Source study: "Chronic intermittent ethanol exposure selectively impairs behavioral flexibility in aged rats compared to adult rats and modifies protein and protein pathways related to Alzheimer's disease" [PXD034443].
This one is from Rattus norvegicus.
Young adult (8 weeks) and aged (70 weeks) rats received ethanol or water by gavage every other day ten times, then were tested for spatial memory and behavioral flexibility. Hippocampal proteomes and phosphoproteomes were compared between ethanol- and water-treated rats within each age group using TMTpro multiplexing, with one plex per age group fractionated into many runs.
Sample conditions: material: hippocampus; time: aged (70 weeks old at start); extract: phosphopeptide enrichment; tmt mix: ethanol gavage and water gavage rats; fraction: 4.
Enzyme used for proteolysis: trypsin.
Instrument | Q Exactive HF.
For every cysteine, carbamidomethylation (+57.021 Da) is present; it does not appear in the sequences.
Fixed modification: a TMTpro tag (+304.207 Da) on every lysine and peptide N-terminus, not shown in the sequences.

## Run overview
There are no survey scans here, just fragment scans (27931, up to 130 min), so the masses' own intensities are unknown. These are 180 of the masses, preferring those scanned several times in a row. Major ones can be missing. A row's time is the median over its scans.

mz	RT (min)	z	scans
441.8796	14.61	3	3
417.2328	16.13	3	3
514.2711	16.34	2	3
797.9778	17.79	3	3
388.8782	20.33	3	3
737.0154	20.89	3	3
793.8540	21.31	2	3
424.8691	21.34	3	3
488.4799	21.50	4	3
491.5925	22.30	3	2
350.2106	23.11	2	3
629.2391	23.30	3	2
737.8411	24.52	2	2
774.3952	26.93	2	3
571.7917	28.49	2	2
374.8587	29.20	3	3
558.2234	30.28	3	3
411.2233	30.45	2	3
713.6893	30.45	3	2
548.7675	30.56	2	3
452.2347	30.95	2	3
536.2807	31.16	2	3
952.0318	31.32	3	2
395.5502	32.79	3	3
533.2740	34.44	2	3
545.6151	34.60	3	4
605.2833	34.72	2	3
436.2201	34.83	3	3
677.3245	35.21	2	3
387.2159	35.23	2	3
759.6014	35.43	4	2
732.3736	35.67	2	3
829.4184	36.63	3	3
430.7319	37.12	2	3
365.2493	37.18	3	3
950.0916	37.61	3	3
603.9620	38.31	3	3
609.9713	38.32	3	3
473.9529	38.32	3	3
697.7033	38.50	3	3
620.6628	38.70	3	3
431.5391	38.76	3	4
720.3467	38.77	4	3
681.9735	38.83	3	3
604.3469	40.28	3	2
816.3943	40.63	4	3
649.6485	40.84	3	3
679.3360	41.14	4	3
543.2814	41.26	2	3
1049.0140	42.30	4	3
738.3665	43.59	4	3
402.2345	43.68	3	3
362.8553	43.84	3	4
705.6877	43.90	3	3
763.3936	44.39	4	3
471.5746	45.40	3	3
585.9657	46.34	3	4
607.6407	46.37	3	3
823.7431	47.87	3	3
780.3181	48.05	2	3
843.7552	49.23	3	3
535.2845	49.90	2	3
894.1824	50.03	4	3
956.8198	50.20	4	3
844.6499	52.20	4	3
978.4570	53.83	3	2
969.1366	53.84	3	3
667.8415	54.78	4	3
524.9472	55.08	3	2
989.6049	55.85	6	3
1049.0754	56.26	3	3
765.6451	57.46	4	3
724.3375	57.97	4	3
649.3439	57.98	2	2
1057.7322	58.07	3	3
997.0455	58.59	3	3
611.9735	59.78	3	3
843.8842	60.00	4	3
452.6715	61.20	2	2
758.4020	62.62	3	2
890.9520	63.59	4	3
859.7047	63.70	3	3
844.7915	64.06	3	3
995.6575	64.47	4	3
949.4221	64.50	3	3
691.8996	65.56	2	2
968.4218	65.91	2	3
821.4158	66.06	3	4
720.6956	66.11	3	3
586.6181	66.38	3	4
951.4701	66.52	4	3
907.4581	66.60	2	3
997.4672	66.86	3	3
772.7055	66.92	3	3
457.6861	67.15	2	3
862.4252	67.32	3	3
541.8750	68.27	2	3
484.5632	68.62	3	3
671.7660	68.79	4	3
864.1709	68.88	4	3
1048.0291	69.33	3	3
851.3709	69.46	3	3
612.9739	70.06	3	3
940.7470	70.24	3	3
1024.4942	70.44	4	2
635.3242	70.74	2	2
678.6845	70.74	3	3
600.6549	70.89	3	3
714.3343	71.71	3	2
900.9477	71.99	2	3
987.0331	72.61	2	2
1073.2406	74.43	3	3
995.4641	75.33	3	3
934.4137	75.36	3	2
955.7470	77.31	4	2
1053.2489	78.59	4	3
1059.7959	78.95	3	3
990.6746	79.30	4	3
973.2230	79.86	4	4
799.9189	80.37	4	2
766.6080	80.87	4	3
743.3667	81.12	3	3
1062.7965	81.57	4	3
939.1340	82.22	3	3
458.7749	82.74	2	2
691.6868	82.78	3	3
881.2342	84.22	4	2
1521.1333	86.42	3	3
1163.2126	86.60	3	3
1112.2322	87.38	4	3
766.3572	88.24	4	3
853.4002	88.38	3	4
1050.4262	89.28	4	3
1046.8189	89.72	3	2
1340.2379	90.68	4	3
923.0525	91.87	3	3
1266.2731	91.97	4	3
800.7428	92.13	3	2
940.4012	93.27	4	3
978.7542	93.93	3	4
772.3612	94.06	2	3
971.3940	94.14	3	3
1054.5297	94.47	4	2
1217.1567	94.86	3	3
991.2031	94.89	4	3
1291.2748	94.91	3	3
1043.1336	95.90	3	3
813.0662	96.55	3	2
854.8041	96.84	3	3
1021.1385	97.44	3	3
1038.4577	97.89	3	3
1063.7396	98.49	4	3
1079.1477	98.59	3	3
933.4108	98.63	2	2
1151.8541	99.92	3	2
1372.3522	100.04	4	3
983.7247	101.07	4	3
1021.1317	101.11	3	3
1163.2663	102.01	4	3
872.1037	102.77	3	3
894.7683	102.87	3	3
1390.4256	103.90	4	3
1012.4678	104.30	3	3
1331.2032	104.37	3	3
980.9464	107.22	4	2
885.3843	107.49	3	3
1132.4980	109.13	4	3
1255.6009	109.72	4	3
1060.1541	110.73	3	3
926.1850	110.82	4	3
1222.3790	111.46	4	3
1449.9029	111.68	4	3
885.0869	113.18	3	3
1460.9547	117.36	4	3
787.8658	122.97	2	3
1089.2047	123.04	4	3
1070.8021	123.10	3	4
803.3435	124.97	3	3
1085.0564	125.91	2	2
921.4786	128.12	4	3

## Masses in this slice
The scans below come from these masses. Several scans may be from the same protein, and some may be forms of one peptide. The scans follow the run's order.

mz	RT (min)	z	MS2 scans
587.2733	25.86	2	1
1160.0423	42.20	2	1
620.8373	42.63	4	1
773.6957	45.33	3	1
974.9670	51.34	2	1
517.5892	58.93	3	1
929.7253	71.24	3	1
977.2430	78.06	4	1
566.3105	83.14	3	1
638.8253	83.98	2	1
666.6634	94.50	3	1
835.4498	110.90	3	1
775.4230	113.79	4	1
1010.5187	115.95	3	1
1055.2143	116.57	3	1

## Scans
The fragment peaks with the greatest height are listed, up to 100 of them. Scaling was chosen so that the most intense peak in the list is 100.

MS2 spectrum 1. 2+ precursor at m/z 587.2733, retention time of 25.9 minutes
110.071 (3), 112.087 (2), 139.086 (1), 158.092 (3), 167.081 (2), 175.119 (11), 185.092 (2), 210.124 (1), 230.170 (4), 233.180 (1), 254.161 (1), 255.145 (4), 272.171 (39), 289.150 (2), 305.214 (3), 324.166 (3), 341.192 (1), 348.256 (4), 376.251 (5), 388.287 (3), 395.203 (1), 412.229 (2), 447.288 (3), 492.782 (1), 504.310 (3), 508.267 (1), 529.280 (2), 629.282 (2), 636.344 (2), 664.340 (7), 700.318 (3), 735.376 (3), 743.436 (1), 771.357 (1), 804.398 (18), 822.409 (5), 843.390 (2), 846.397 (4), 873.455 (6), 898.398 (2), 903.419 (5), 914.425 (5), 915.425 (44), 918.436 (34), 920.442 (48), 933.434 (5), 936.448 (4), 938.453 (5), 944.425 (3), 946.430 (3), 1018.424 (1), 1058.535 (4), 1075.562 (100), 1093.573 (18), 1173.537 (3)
First choice: AAGCAS(+79.97)PR
Reliability: 99%
Peak labels: 175.119 -> y1 | 272.171 -> y2 | 376.251 -> b1 | 447.288 -> b2 | 504.310 -> b3 | 664.340 -> b4 | 735.376 -> b5 | 158.092 -> y1-NH3 | 254.161 -> y2-H2O | 255.145 -> y2-NH3 | 341.192 -> y3-H3PO4 | 412.229 -> y4-H3PO4 | 629.282 -> y6-H3PO4 | 700.318 -> y7-H3PO4 | 804.398 -> b6-H3PO4 | 348.256 -> a1 | 636.344 -> a4 | 1173.537 -> precursor | 112.087 -> imm. R-NH3 | 305.214 -> tag ion

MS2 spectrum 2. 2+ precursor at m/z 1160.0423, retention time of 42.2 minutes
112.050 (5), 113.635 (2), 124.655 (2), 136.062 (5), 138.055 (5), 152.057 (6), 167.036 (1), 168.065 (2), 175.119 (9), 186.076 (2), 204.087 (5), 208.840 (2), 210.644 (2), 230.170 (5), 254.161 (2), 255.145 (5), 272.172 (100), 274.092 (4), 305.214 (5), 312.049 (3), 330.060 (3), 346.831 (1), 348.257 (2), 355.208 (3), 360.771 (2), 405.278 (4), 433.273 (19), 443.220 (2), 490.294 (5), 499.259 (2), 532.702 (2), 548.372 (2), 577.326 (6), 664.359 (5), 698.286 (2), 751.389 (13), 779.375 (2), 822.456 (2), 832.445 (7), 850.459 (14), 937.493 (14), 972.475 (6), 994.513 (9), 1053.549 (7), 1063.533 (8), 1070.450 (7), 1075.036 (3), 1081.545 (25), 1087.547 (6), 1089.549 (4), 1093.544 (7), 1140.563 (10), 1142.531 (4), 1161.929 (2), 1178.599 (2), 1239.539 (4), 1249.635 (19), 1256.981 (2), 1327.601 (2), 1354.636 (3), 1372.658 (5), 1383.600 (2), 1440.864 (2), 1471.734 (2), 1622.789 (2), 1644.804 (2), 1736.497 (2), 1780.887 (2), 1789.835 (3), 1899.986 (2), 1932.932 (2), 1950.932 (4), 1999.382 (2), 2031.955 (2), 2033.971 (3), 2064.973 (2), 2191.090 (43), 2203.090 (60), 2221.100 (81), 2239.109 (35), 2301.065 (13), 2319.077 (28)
First choice: QGSSSVSGSPAPSTSGTST(+79.97)PR
Reliability: 90%
Peak labels: 175.119 -> y1 | 272.172 -> y2 | 698.286 -> y6 | 1070.450 -> y10 | 433.273 -> b1 | 490.294 -> b2 | 577.326 -> b3 | 664.359 -> b4 | 751.389 -> b5 | 850.459 -> b6 | 937.493 -> b7 | 994.513 -> b8 | 1081.545 -> b9 | 1178.599 -> b10 | 1249.635 -> b11 | 254.161 -> y2-H2O | 255.145 -> y2-NH3 | 355.208 -> y3-H3PO4 | 972.475 -> y10-H3PO4 | 1140.563 -> y12-H3PO4 | 779.375 -> y17-H3PO4++ | 832.445 -> b6-H2O | 1063.533 -> b9-H2O | 405.278 -> a1 | 1053.549 -> a9 | 2319.077 -> precursor | 305.214 -> tag ion

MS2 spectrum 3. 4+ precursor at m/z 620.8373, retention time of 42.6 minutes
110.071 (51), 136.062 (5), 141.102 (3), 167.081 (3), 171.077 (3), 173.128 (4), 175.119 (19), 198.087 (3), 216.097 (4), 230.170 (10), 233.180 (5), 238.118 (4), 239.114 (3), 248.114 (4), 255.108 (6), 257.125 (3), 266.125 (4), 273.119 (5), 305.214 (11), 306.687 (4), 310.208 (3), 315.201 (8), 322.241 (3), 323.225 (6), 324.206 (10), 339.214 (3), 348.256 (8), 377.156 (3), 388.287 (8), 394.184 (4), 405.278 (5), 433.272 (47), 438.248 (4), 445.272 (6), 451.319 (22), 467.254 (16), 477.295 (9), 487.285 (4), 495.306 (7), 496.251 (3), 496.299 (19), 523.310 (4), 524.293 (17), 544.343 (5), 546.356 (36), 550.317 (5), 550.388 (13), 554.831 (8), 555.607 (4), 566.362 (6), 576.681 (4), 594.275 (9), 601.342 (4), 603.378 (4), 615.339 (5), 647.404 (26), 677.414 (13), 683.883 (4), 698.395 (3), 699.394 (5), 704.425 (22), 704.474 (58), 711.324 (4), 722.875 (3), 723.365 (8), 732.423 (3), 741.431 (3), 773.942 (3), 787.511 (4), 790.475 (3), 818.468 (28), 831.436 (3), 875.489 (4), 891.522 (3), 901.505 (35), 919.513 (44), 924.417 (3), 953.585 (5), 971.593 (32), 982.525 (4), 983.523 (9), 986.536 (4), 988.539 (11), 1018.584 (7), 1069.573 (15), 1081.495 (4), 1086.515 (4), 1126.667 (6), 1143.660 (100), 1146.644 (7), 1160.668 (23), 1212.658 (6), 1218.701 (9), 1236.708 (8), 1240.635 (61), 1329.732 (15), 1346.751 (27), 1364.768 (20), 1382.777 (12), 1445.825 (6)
First choice: QLTGNTVQQHPST(+79.97)PKR
Reliability: 90%
Not ruled out: QLTGNTVQQHPS(+79.97)TPKR, probability 10%
Too few site-determining ions to place the modification firmly.
Peak labels (first sequence): 175.119 -> y1 | 704.474 -> y3 | 1069.573 -> y6 | 433.272 -> b1 | 546.356 -> b2 | 647.404 -> b3 | 704.425 -> b4 | 818.468 -> b5 | 919.513 -> b6 | 1018.584 -> b7 | 1146.644 -> b8 | 787.511 -> y4-H3PO4 | 971.593 -> y6-H3PO4 | 554.831 -> y7-H3PO4++ | 1236.708 -> y8-H3PO4 | 1364.768 -> y9-H3PO4 | 722.875 -> y9-H2O++ | 723.365 -> y9-NH3++ | 732.423 -> y10-H3PO4++ | 901.505 -> b6-H2O | 405.278 -> a1 | 790.475 -> a5 | 891.522 -> a6 | 198.087 -> int(NT-H2O) | 216.097 -> int(NT) | 255.108 -> int(TGN-H2O) | 257.125 -> int(QQ) | 266.125 -> int(QH) | 273.119 -> int(TGN) | 394.184 -> int(QQH) | 110.071 -> imm. H | 305.214 -> tag ion

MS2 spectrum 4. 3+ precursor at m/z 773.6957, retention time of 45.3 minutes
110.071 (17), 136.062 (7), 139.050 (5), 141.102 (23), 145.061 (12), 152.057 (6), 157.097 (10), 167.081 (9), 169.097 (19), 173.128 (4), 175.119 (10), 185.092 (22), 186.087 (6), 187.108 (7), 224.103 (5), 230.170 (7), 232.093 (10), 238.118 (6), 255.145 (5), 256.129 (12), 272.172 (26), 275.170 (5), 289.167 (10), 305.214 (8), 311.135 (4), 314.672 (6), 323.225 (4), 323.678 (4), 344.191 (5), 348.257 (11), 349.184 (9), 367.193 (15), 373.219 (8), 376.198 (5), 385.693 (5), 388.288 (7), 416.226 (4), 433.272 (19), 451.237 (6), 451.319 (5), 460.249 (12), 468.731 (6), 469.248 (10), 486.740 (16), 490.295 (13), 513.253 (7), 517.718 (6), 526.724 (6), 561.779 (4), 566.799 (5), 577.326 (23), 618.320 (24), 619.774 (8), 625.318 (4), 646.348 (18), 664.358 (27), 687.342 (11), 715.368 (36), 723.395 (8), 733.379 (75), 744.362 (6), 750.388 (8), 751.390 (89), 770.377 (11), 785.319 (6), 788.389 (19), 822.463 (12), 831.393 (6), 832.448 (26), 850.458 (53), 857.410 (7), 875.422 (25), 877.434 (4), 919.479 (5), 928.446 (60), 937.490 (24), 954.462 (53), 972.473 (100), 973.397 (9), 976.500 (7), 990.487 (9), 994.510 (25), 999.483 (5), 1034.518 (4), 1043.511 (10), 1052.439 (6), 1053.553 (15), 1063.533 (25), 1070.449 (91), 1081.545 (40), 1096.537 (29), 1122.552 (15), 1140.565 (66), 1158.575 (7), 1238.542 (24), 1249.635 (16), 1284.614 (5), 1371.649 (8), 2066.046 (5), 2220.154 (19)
Same neutral mass as scan 2, at another charge, but 3 min later. A modification may sit on another residue here, which would move the fragments between the two sites. Shared peaks include scan 2's b6, b7, b8, b9, b11, y1, y2 and y10.
First choice: QGSSSVSGSPAPSTS(+79.97)GTSTPR
Reliability: 95%
Peak labels: 175.119 -> y1 | 272.172 -> y2 | 373.219 -> y3 | 460.249 -> y4 | 618.320 -> y6 | 785.319 -> y7 | 973.397 -> y9 | 1070.449 -> y10 | 1238.542 -> y12 | 619.774 -> y12++ | 433.272 -> b1 | 490.295 -> b2 | 577.326 -> b3 | 664.358 -> b4 | 751.390 -> b5 | 850.458 -> b6 | 937.490 -> b7 | 994.510 -> b8 | 1081.545 -> b9 | 1249.635 -> b11 | 255.145 -> y2-NH3 | 687.342 -> y7-H3PO4 | 788.389 -> y8-H3PO4 | 875.422 -> y9-H3PO4 | 972.473 -> y10-H3PO4 | 1052.439 -> y10-H2O | 486.740 -> y10-H3PO4++ | 526.724 -> y10-H2O++ | 1043.511 -> y11-H3PO4 | 1140.565 -> y12-H3PO4 | 1284.614 -> y14-H3PO4 | 1371.649 -> y15-H3PO4 | 646.348 -> b4-H2O | 733.379 -> b5-H2O | 832.448 -> b6-H2O | 919.479 -> b7-H2O | 976.500 -> b8-H2O | 1063.533 -> b9-H2O | 723.395 -> a5 | 822.463 -> a6 | 1053.553 -> a9 | 141.102 -> int(PA-CO) | 145.061 -> int(GS) | 157.097 -> int(SP-CO) | 167.081 -> int(SP-H2O) | 169.097 -> int(PA) | 185.092 -> int(SP) | 187.108 -> int(SV) | 232.093 -> int(GSS) | 238.118 -> int(SPA-H2O) | 256.129 -> int(SPA) | 305.214 -> tag ion

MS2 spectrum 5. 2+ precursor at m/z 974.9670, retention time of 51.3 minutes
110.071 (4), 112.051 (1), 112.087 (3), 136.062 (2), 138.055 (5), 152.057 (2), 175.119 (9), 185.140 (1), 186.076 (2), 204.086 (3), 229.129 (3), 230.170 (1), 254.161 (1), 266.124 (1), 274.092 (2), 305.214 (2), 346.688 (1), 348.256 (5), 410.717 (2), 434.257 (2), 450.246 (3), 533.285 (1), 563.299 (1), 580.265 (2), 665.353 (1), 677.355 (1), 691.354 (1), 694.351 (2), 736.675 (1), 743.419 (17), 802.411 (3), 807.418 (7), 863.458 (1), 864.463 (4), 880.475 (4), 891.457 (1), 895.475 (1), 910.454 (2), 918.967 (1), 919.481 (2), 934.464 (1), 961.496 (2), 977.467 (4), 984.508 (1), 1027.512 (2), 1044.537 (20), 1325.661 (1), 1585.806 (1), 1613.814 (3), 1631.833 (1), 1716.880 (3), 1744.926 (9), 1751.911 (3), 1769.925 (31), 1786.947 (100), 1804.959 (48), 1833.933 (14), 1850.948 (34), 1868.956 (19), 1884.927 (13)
First choice: EEQNRT(+79.97)PLM(+15.99)FQR
Reliability: 90%
Peak labels: 175.119 -> y1 | 450.246 -> y3 | 807.418 -> y6 | 434.257 -> b1 | 563.299 -> b2 | 691.354 -> b3 | 961.496 -> b5 | 533.285 -> y4-CH4SO | 743.419 -> y6-CH4SO | 1044.537 -> b6-H3PO4 | 112.087 -> imm. R-NH3 | 305.214 -> tag ion

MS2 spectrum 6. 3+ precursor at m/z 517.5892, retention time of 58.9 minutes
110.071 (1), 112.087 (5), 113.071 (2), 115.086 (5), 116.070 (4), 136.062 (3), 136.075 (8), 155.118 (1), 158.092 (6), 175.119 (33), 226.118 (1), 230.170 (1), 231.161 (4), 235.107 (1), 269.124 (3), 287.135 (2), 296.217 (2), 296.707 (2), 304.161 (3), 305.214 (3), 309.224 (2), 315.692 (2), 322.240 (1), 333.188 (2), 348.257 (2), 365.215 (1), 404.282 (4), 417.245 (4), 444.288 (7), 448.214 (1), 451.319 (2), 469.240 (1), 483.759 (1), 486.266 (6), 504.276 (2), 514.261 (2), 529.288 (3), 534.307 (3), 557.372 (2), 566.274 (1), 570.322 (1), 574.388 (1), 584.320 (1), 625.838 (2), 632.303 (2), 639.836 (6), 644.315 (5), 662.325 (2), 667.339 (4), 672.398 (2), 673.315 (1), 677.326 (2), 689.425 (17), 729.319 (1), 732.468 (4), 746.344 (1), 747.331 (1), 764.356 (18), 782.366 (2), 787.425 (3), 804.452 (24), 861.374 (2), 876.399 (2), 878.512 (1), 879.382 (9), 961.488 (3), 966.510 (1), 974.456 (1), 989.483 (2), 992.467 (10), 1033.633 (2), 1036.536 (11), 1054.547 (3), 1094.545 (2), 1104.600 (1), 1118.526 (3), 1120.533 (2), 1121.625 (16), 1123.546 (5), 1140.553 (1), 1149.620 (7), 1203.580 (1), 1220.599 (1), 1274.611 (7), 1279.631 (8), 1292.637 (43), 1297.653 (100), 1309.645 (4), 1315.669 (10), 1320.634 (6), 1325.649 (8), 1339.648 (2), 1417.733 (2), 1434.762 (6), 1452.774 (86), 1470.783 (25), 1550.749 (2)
First choice: RLDDYS(+79.97)LER
Reliability: 99%
Peak labels: 175.119 -> y1 | 304.161 -> y2 | 417.245 -> y3 | 231.161 -> b1++ | 689.425 -> b3 | 804.452 -> b4 | 158.092 -> y1-NH3 | 287.135 -> y2-NH3 | 486.266 -> y4-H3PO4 | 764.356 -> y6-H3PO4 | 879.382 -> y7-H3PO4 | 992.467 -> y8-H3PO4 | 557.372 -> b2-NH3 | 672.398 -> b3-NH3 | 787.425 -> b4-NH3 | 1036.536 -> b6-H3PO4 | 1149.620 -> b7-H3PO4 | 639.836 -> b8-H3PO4++ | 1550.749 -> precursor | 112.087 -> imm. R-NH3 | 136.075 -> imm. Y | 305.214 -> tag ion

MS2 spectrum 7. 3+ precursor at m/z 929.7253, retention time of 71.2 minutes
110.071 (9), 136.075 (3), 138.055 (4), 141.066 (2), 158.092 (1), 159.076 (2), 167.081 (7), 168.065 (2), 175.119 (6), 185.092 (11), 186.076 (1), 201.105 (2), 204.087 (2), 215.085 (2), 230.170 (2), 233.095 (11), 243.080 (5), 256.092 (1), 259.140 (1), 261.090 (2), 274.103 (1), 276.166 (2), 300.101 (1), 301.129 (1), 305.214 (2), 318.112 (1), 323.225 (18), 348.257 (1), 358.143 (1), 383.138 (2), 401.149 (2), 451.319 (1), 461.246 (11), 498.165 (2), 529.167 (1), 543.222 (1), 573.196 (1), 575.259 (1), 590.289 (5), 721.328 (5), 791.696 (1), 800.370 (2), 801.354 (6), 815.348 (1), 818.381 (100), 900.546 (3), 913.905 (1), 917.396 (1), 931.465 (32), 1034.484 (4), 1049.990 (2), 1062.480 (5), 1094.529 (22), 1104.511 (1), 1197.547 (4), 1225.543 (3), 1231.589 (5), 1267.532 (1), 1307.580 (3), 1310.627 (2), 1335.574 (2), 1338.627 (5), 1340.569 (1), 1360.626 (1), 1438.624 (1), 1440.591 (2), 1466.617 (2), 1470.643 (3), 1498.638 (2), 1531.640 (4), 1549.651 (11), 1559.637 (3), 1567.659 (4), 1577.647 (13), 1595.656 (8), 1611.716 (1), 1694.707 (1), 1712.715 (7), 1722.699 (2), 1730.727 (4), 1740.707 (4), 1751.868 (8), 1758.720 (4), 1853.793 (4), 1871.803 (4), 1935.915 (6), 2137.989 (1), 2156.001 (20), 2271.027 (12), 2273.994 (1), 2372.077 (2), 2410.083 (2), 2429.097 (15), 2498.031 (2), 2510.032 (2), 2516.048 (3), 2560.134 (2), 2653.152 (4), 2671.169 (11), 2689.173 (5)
First choice: EMGTDGYS(+79.97)DSEHYLPMEGQTR
Reliability: 40%
Not ruled out: EMGTDGYSDS(+79.97)EHYLPMEGQTR, probability 30%; EMGT(+79.97)DGYSDSEHYLPMEGQTR, probability 25%
Too few site-determining ions to place the modification firmly.
Peak labels (first sequence): 175.119 -> y1 | 276.166 -> y2 | 461.246 -> y4 | 590.289 -> y5 | 721.328 -> y6 | 818.381 -> y7 | 931.465 -> y8 | 1094.529 -> y9 | 1231.589 -> y10 | 1360.626 -> y11 | 158.092 -> y1-NH3 | 259.140 -> y2-NH3 | 800.370 -> y7-H2O | 801.354 -> y7-NH3 | 1595.656 -> b12-H3PO4 | 1758.720 -> b13-H3PO4 | 1871.803 -> b14-H3PO4 | 141.066 -> int(GT-H2O) | 159.076 -> int(GT) | 233.095 -> int(ME-CO) | 243.080 -> int(ME-H2O) | 256.092 -> int(GTD-H2O) | 261.090 -> int(ME) | 274.103 -> int(GTD) | 300.101 -> int(MEG-H2O) | 301.129 -> int(HY) | 318.112 -> int(MEG) | 358.143 -> int(PME) | 543.222 -> int(PMEGQ) | 110.071 -> imm. H | 136.075 -> imm. Y | 305.214 -> tag ion

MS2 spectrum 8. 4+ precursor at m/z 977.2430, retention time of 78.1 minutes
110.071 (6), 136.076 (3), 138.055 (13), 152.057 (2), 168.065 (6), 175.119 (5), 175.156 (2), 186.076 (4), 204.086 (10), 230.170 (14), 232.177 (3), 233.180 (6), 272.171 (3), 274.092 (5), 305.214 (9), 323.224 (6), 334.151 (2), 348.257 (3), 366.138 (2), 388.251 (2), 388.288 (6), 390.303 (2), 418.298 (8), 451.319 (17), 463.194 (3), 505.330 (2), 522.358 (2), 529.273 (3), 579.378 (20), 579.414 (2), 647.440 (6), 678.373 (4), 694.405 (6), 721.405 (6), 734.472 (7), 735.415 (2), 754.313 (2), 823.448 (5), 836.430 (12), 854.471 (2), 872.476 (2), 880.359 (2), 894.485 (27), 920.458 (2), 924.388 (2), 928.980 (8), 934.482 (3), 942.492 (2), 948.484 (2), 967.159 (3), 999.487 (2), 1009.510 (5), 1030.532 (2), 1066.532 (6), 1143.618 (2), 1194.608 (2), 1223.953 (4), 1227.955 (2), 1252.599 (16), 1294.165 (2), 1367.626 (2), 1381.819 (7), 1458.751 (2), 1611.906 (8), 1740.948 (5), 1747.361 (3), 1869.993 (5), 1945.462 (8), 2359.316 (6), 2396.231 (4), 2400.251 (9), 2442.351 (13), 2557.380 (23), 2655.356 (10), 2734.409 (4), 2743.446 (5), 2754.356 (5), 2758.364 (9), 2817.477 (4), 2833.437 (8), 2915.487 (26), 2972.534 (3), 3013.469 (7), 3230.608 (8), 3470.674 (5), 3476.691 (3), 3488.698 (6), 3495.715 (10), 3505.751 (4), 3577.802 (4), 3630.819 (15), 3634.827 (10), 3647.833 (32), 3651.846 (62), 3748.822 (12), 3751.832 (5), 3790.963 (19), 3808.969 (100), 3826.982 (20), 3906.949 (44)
First choice: LSTDDLKTEEEGKT(+79.97)DGEGNAEDGAK
Reliability: 99%
Peak labels: 451.319 -> y1 | 522.358 -> y2 | 579.378 -> y3 | 694.405 -> y4 | 823.448 -> y5 | 894.485 -> y6 | 3488.698 -> y24 | 418.298 -> b1 | 505.330 -> b2 | 721.405 -> b4 | 836.430 -> b5 | 1381.819 -> b7 | 1611.906 -> b9 | 1740.948 -> b10 | 1869.993 -> b11 | 2359.316 -> b13 | 2655.356 -> b15 | 3470.674 -> y24-H2O | 2442.351 -> b14-H3PO4 | 2557.380 -> b15-H3PO4 | 2743.446 -> b17-H3PO4 | 390.303 -> a1 | 647.440 -> int(LKT) | 305.214 -> tag ion

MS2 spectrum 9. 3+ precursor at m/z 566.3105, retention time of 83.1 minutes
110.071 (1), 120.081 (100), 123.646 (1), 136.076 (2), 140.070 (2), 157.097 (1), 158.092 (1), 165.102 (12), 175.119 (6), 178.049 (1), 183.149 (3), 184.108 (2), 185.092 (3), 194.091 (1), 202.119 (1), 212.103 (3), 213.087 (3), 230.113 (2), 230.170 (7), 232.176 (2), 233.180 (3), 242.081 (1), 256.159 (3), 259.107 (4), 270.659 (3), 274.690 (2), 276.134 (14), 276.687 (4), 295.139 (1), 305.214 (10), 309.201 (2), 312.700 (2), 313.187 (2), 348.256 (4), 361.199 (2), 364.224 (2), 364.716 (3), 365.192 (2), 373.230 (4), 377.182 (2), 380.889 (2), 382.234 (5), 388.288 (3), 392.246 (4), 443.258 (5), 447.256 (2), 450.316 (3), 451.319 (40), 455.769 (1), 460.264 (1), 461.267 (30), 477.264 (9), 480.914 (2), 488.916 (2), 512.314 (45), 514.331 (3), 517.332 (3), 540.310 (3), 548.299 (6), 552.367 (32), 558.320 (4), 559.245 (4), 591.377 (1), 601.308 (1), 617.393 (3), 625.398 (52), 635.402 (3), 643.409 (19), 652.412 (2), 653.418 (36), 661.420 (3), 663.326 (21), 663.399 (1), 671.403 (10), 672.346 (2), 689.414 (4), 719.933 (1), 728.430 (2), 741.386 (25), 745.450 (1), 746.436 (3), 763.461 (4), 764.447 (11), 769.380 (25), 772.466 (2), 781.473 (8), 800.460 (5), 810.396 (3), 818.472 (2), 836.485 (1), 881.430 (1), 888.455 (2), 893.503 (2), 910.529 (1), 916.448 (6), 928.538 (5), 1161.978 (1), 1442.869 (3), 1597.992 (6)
First choice: SS(+79.97)PIFQTTK
Reliability: 99%
Peak labels: 451.319 -> y1 | 552.367 -> y2 | 276.687 -> y2++ | 653.418 -> y3 | 781.473 -> y4 | 928.538 -> y5 | 392.246 -> b1 | 559.245 -> b2 | 769.380 -> b4 | 916.448 -> b5 | 635.402 -> y3-H2O | 763.461 -> y4-H2O | 764.447 -> y4-NH3 | 382.234 -> y4-H2O++ | 910.529 -> y5-H2O | 455.769 -> y5-H2O++ | 512.314 -> y6-H2O++ | 461.267 -> b2-H3PO4 | 558.320 -> b3-H3PO4 | 671.403 -> b4-H3PO4 | 818.472 -> b5-H3PO4 | 741.386 -> a4 | 888.455 -> a5 | 202.119 -> int(QT-CO) | 212.103 -> int(QT-H2O) | 230.113 -> int(QT) | 276.134 -> int(FQ) | 377.182 -> int(FQT) | 120.081 -> imm. F | 305.214 -> tag ion

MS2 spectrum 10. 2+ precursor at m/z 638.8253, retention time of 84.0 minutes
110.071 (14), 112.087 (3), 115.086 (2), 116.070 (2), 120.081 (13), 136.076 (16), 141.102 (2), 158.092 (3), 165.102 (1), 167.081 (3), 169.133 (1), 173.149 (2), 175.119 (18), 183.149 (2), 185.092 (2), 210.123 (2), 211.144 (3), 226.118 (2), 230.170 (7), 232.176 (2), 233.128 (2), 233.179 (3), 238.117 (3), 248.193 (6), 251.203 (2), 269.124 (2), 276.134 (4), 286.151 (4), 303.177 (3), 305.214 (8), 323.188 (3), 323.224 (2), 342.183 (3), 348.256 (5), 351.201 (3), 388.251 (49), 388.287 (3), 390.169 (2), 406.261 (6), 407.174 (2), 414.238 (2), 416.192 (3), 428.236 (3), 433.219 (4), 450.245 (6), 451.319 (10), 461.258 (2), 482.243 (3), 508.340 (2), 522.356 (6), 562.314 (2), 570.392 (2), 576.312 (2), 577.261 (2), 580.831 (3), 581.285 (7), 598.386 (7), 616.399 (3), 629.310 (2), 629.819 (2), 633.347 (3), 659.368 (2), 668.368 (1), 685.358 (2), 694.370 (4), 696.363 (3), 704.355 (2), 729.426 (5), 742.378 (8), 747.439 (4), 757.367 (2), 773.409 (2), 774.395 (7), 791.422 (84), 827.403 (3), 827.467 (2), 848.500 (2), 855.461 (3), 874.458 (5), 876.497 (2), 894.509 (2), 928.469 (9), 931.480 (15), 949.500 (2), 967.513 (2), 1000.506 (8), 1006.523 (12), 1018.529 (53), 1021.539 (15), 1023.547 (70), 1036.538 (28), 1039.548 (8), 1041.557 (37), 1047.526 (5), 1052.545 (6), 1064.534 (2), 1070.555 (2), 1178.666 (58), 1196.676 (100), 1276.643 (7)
First choice: T(+79.97)PLMFQR
Reliability: 99%
Peak labels: 175.119 -> y1 | 303.177 -> y2 | 450.245 -> y3 | 581.285 -> y4 | 694.370 -> y5 | 791.422 -> y6 | 696.363 -> b3 | 827.403 -> b4 | 158.092 -> y1-NH3 | 286.151 -> y2-NH3 | 433.219 -> y3-NH3 | 774.395 -> y6-NH3 | 598.386 -> b3-H3PO4 | 729.426 -> b4-H3PO4 | 876.497 -> b5-H3PO4 | 668.368 -> a3 | 629.819 -> precursor-H2O++ | 1276.643 -> precursor | 342.183 -> int(PLM) | 407.174 -> int(MFQ) | 112.087 -> imm. R-NH3 | 120.081 -> imm. F | 305.214 -> tag ion

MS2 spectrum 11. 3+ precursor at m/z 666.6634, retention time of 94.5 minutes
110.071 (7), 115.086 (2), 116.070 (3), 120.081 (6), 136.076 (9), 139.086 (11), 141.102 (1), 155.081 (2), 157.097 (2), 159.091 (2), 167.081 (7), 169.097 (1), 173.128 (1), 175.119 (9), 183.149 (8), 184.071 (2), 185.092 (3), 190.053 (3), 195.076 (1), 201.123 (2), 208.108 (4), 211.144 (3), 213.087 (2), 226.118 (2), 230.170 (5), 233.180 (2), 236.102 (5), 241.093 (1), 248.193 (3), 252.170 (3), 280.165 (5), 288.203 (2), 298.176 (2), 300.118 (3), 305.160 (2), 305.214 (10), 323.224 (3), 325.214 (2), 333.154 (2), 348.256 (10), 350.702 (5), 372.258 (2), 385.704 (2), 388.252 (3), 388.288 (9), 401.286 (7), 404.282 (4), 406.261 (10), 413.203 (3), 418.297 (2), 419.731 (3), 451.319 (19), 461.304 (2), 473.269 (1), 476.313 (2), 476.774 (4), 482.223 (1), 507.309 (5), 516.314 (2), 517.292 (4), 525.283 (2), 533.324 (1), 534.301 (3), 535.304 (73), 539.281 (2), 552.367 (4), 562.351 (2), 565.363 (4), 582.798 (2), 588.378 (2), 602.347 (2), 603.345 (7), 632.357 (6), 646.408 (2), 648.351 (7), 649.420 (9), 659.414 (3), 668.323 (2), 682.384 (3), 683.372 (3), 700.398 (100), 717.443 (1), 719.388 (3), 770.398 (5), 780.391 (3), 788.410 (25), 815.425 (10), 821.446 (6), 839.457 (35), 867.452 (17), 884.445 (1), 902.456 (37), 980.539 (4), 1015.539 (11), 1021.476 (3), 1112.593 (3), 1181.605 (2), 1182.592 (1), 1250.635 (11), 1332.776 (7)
First choice: TEPSS(+79.97)PLSDPSDIIR
Reliability: 98%
Peak labels: 175.119 -> y1 | 288.203 -> y2 | 401.286 -> y3 | 516.314 -> y4 | 603.345 -> y5 | 700.398 -> y6 | 350.702 -> y6++ | 815.425 -> y7 | 902.456 -> y8 | 1015.539 -> y9 | 1112.593 -> y10 | 406.261 -> b1 | 535.304 -> b2 | 632.357 -> b3 | 719.388 -> b4 | 682.384 -> y6-H2O | 683.372 -> y6-NH3 | 884.445 -> y8-H2O | 1181.605 -> y11-H3PO4 | 517.292 -> b2-H2O | 788.410 -> b5-H3PO4 | 507.309 -> a2 | 157.097 -> int(PS-CO) | 167.081 -> int(PS-H2O) | 173.128 -> int(LS-CO) | 183.149 -> int(PL-CO) | 185.092 -> int(PS) | 201.123 -> int(LS) | 211.144 -> int(PL) | 213.087 -> int(DP) | 280.165 -> int(PLS-H2O) | 298.176 -> int(PLS) | 300.118 -> int(SDP) | 413.203 -> int(PLSD) | 305.214 -> tag ion

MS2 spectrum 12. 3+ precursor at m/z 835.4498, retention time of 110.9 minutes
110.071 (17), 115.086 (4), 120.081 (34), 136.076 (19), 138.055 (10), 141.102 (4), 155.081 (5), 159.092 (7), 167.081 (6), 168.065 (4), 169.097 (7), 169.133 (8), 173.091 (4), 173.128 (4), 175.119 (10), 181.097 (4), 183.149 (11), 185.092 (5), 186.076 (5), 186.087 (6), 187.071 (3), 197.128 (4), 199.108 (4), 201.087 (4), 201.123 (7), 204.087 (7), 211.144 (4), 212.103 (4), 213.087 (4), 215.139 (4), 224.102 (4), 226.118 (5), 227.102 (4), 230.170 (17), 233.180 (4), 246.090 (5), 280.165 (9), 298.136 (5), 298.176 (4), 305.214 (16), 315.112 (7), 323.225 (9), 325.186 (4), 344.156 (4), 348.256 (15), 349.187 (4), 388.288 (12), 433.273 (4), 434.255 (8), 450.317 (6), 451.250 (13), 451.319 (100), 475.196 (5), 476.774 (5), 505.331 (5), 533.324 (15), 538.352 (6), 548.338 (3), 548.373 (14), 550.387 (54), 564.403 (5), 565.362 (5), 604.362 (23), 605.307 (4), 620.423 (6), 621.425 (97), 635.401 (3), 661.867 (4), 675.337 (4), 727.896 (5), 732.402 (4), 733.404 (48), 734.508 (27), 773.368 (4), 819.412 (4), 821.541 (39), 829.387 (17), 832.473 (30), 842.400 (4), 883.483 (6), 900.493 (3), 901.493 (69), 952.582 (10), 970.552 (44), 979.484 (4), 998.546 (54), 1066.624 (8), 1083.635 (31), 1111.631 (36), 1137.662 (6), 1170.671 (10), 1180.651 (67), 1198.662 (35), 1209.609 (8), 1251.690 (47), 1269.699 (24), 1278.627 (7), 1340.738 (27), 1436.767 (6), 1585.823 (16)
First choice: EVAEVS(+79.97)PLSAANMSIAVK
Reliability: 99%
Peak labels: 451.319 -> y1 | 550.387 -> y2 | 621.425 -> y3 | 734.508 -> y4 | 821.541 -> y5 | 952.582 -> y6 | 1066.624 -> y7 | 1137.662 -> y8 | 434.255 -> b1 | 533.324 -> b2 | 604.362 -> b3 | 733.404 -> b4 | 832.473 -> b5 | 1209.609 -> b8 | 901.493 -> b6-H3PO4 | 998.546 -> b7-H3PO4 | 1111.631 -> b8-H3PO4 | 1198.662 -> b9-H3PO4 | 1278.627 -> b9-H2O | 1269.699 -> b10-H3PO4 | 1340.738 -> b11-H3PO4 | 1585.823 -> b13-H3PO4 | 505.331 -> a2 | 173.091 -> int(AE-CO) | 173.128 -> int(LS-CO) | 183.149 -> int(PL-CO) | 186.087 -> int(AN) | 201.087 -> int(AE) | 201.123 -> int(LS) | 211.144 -> int(PL) | 246.090 -> int(NM) | 280.165 -> int(PLS-H2O) | 298.176 -> int(PLS) | 344.156 -> int(SAAN) | 305.214 -> tag ion

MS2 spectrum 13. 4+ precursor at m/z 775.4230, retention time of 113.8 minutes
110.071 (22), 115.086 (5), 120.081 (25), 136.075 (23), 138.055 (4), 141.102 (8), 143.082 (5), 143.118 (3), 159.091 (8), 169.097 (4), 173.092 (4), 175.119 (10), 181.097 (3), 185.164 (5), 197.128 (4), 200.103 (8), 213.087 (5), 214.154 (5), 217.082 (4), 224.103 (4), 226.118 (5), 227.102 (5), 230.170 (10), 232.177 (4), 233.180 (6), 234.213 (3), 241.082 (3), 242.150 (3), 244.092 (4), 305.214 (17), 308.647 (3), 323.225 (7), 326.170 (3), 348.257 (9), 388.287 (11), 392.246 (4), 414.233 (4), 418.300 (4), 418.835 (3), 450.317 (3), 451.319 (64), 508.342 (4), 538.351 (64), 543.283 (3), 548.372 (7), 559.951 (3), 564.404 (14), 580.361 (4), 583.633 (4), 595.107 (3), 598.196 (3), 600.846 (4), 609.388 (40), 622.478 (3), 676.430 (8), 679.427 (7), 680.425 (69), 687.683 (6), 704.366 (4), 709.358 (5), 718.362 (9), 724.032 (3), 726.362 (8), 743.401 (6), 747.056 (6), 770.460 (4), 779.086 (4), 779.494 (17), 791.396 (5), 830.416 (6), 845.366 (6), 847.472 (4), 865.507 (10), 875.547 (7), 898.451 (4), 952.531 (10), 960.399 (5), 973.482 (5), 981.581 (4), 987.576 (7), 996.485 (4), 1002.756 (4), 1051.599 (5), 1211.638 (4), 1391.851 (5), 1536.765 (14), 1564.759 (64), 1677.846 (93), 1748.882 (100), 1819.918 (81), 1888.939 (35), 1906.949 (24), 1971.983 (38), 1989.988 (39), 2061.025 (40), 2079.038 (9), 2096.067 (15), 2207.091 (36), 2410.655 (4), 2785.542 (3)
First choice: YEELIVCSHEIAASTAQLVAASK
Reliability: 99%
Peak labels: 451.319 -> y1 | 538.351 -> y2 | 609.388 -> y3 | 680.425 -> y4 | 779.494 -> y5 | 726.362 -> b3 | 952.531 -> b5 | 1051.599 -> b6 | 1211.638 -> b7 | 718.362 -> b9++ | 1564.759 -> b10 | 1677.846 -> b11 | 1748.882 -> b12 | 1819.918 -> b13 | 1906.949 -> b14 | 2079.038 -> b16 | 2207.091 -> b17 | 875.547 -> y6-NH3 | 709.358 -> b9-H2O++ | 830.416 -> b11-H2O++ | 1888.939 -> b14-H2O | 1989.988 -> b15-H2O | 2061.025 -> b16-H2O | 1536.765 -> a10 | 115.086 -> int(AA-CO) | 143.082 -> int(AA) | 173.092 -> int(TA) | 200.103 -> int(AQ) | 214.154 -> int(QL-CO) | 242.150 -> int(QL) | 414.233 -> int(TAQL) | 110.071 -> imm. H | 136.075 -> imm. Y | 305.214 -> tag ion

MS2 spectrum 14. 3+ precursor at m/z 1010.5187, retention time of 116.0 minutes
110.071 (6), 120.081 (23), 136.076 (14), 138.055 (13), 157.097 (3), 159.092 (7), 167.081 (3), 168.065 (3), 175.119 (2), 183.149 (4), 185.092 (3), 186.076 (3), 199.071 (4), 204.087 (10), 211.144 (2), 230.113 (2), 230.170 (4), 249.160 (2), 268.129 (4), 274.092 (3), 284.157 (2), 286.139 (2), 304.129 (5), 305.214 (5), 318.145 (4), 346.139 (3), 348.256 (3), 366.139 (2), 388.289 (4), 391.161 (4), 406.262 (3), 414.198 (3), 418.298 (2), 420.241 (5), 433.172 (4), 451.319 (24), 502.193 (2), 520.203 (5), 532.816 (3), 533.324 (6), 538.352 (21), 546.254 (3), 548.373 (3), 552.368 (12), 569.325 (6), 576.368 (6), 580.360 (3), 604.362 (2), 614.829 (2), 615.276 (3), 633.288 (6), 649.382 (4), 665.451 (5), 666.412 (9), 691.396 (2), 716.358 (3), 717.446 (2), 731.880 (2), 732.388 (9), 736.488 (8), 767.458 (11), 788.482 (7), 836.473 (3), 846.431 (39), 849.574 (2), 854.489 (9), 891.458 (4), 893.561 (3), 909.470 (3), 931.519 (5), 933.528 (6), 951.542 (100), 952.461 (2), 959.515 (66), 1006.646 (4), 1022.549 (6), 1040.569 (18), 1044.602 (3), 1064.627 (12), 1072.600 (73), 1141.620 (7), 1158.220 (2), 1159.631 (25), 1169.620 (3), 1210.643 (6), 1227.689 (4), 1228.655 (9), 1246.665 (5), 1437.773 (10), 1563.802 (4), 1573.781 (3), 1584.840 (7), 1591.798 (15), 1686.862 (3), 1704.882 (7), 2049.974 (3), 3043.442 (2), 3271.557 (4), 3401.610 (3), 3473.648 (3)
First choice: TYYNLISSFS(+79.97)ELYLPSTQSK
Reliability: 90%
Not ruled out: TYYNLISS(+79.97)FSELYLPSTQSK, probability 10%
Too few site-determining ions to place the modification firmly.
Peak labels (first sequence): 451.319 -> y1 | 538.352 -> y2 | 666.412 -> y3 | 767.458 -> y4 | 854.489 -> y5 | 951.542 -> y6 | 1064.627 -> y7 | 532.816 -> y7++ | 1227.689 -> y8 | 406.262 -> b1 | 569.325 -> b2 | 732.388 -> b3 | 846.431 -> b4 | 959.515 -> b5 | 1072.600 -> b6 | 1159.631 -> b7 | 1246.665 -> b8 | 649.382 -> y3-NH3 | 836.473 -> y5-H2O | 933.528 -> y6-H2O | 1141.620 -> b7-H2O | 1228.655 -> b8-H2O | 1591.798 -> b11-H3PO4 | 1704.882 -> b12-H3PO4 | 931.519 -> a5 | 1044.602 -> a6 | 157.097 -> int(PS-CO) | 167.081 -> int(PS-H2O) | 183.149 -> int(LP-CO) | 185.092 -> int(PS) | 211.144 -> int(LP) | 230.113 -> int(TQ) | 268.129 -> int(PST-H2O) | 286.139 -> int(PST) | 414.198 -> int(PSTQ) | 120.081 -> imm. F | 136.076 -> imm. Y | 305.214 -> tag ion

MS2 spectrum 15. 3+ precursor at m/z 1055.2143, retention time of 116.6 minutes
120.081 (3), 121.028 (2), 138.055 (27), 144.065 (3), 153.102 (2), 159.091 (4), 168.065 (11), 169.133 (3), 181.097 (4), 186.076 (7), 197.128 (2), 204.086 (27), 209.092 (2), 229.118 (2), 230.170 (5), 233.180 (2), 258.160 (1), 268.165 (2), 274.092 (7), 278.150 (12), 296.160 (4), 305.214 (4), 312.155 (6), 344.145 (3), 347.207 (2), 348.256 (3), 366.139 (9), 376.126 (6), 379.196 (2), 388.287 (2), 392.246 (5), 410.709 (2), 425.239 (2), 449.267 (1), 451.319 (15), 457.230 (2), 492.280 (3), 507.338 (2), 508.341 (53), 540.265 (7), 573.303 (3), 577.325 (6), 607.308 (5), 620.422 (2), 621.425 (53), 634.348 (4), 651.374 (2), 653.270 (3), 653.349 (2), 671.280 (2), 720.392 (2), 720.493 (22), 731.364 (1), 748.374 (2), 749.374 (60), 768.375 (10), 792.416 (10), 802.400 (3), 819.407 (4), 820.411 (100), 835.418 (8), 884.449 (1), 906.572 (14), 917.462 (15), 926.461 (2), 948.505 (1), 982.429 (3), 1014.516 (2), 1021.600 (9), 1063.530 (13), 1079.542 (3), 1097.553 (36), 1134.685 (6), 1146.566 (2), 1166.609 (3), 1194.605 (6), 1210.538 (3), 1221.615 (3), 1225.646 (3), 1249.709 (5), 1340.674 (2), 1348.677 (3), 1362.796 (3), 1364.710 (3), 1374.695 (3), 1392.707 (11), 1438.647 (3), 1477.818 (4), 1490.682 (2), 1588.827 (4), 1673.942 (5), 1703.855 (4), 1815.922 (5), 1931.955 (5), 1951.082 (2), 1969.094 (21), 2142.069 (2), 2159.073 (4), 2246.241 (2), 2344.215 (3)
First choice: SGQGDAPPT(+79.97)PPTPVDLDLDWVLGK
Reliability: 98%
Peak labels: 451.319 -> y1 | 508.341 -> y2 | 621.425 -> y3 | 720.493 -> y4 | 906.572 -> y5 | 1021.600 -> y6 | 1134.685 -> y7 | 1249.709 -> y8 | 1362.796 -> y9 | 1477.818 -> y10 | 1673.942 -> y12 | 1969.094 -> y15 | 2344.215 -> y18 | 392.246 -> b1 | 449.267 -> b2 | 577.325 -> b3 | 634.348 -> b4 | 749.374 -> b5 | 820.411 -> b6 | 917.462 -> b7 | 1014.516 -> b8 | 1490.682 -> b12 | 1951.082 -> y15-H2O | 2246.241 -> y18-H3PO4 | 731.364 -> b5-H2O | 802.400 -> b6-H2O | 1097.553 -> b9-H3PO4 | 1194.605 -> b10-H3PO4 | 1392.707 -> b12-H3PO4 | 1588.827 -> b14-H3PO4 | 1703.855 -> b15-H3PO4 | 1931.955 -> b17-H3PO4 | 792.416 -> a6 | 169.133 -> int(PV-CO) | 197.128 -> int(PV) | 229.118 -> int(DL) | 278.150 -> int(PPT-H2O) | 296.160 -> int(PPT) | 312.155 -> int(PVD) | 344.145 -> int(DLD) | 376.126 -> int(PPT(+79.97)) | 425.239 -> int(PVDL) | 457.230 -> int(DLDL) | 492.280 -> int(PPTPV) | 540.265 -> int(PVDLD) | 607.308 -> int(PPTPVD) | 653.349 -> int(PVDLDL) | 671.280 -> int(PPT(+79.97)PPT) | 159.091 -> imm. W | 305.214 -> tag ion

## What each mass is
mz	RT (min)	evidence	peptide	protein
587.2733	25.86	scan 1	AAGCAS(+79.97)PR	Cacna1a
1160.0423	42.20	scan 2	QGSSSVSGSPAPSTSGTST(+79.97)PR	Cacna1a
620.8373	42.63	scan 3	QLTGNTVQQHPST(+79.97)PKR (site uncertain)	Nfat5
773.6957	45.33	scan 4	QGSSSVSGSPAPSTS(+79.97)GTSTPR	Cacna1a
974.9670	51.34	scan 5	EEQNRT(+79.97)PLM(+15.99)FQR	Cacna1a
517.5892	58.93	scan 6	RLDDYS(+79.97)LER	Cacna1a
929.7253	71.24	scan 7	EMGTDGYS(+79.97)DSEHYLPMEGQTR (site uncertain)	Cacna1a
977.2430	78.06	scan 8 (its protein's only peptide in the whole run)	LSTDDLKTEEEGKT(+79.97)DGEGNAEDGAK	Scn2b (rests on one peptide)
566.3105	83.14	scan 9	SS(+79.97)PIFQTTK	Nfat5
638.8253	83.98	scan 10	T(+79.97)PLMFQR	Cacna1a (or a close relative)
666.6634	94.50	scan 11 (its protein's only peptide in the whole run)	TEPSS(+79.97)PLSDPSDIIR	Zbtb21 (rests on one peptide)
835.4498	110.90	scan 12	EVAEVS(+79.97)PLSAANMSIAVK	Cacna1a
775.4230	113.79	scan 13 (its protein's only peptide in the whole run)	YEELIVCSHEIAASTAQLVAASK	Hip1r (rests on one peptide)
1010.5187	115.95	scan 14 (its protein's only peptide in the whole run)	TYYNLISSFS(+79.97)ELYLPSTQSK (site uncertain)	Enoph1 (rests on one peptide)
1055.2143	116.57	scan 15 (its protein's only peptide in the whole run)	SGQGDAPPT(+79.97)PPTPVDLDLDWVLGK	Pfas (rests on one peptide)

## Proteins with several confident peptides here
- Scans 1, 2, 4, 5, 6, 7, 10 and 12: 7 peptides of Voltage-dependent P/Q-type calcium channel subunit alpha (Cacna1a, A0A0G2JXK1). These scans cover residues 835-852, 2020-2031, 2111-2131, 2176-2184, 2302-2322 and 2414-2421 of its 2458 residues. 1 of the peptides could also come from a close relative.
- Scans 3 and 9: 2 peptides of Nuclear factor of activated T-cells 5 (Nfat5, D3ZGB1). These scans cover residues 140-155 and 634-642 of its 1548 residues.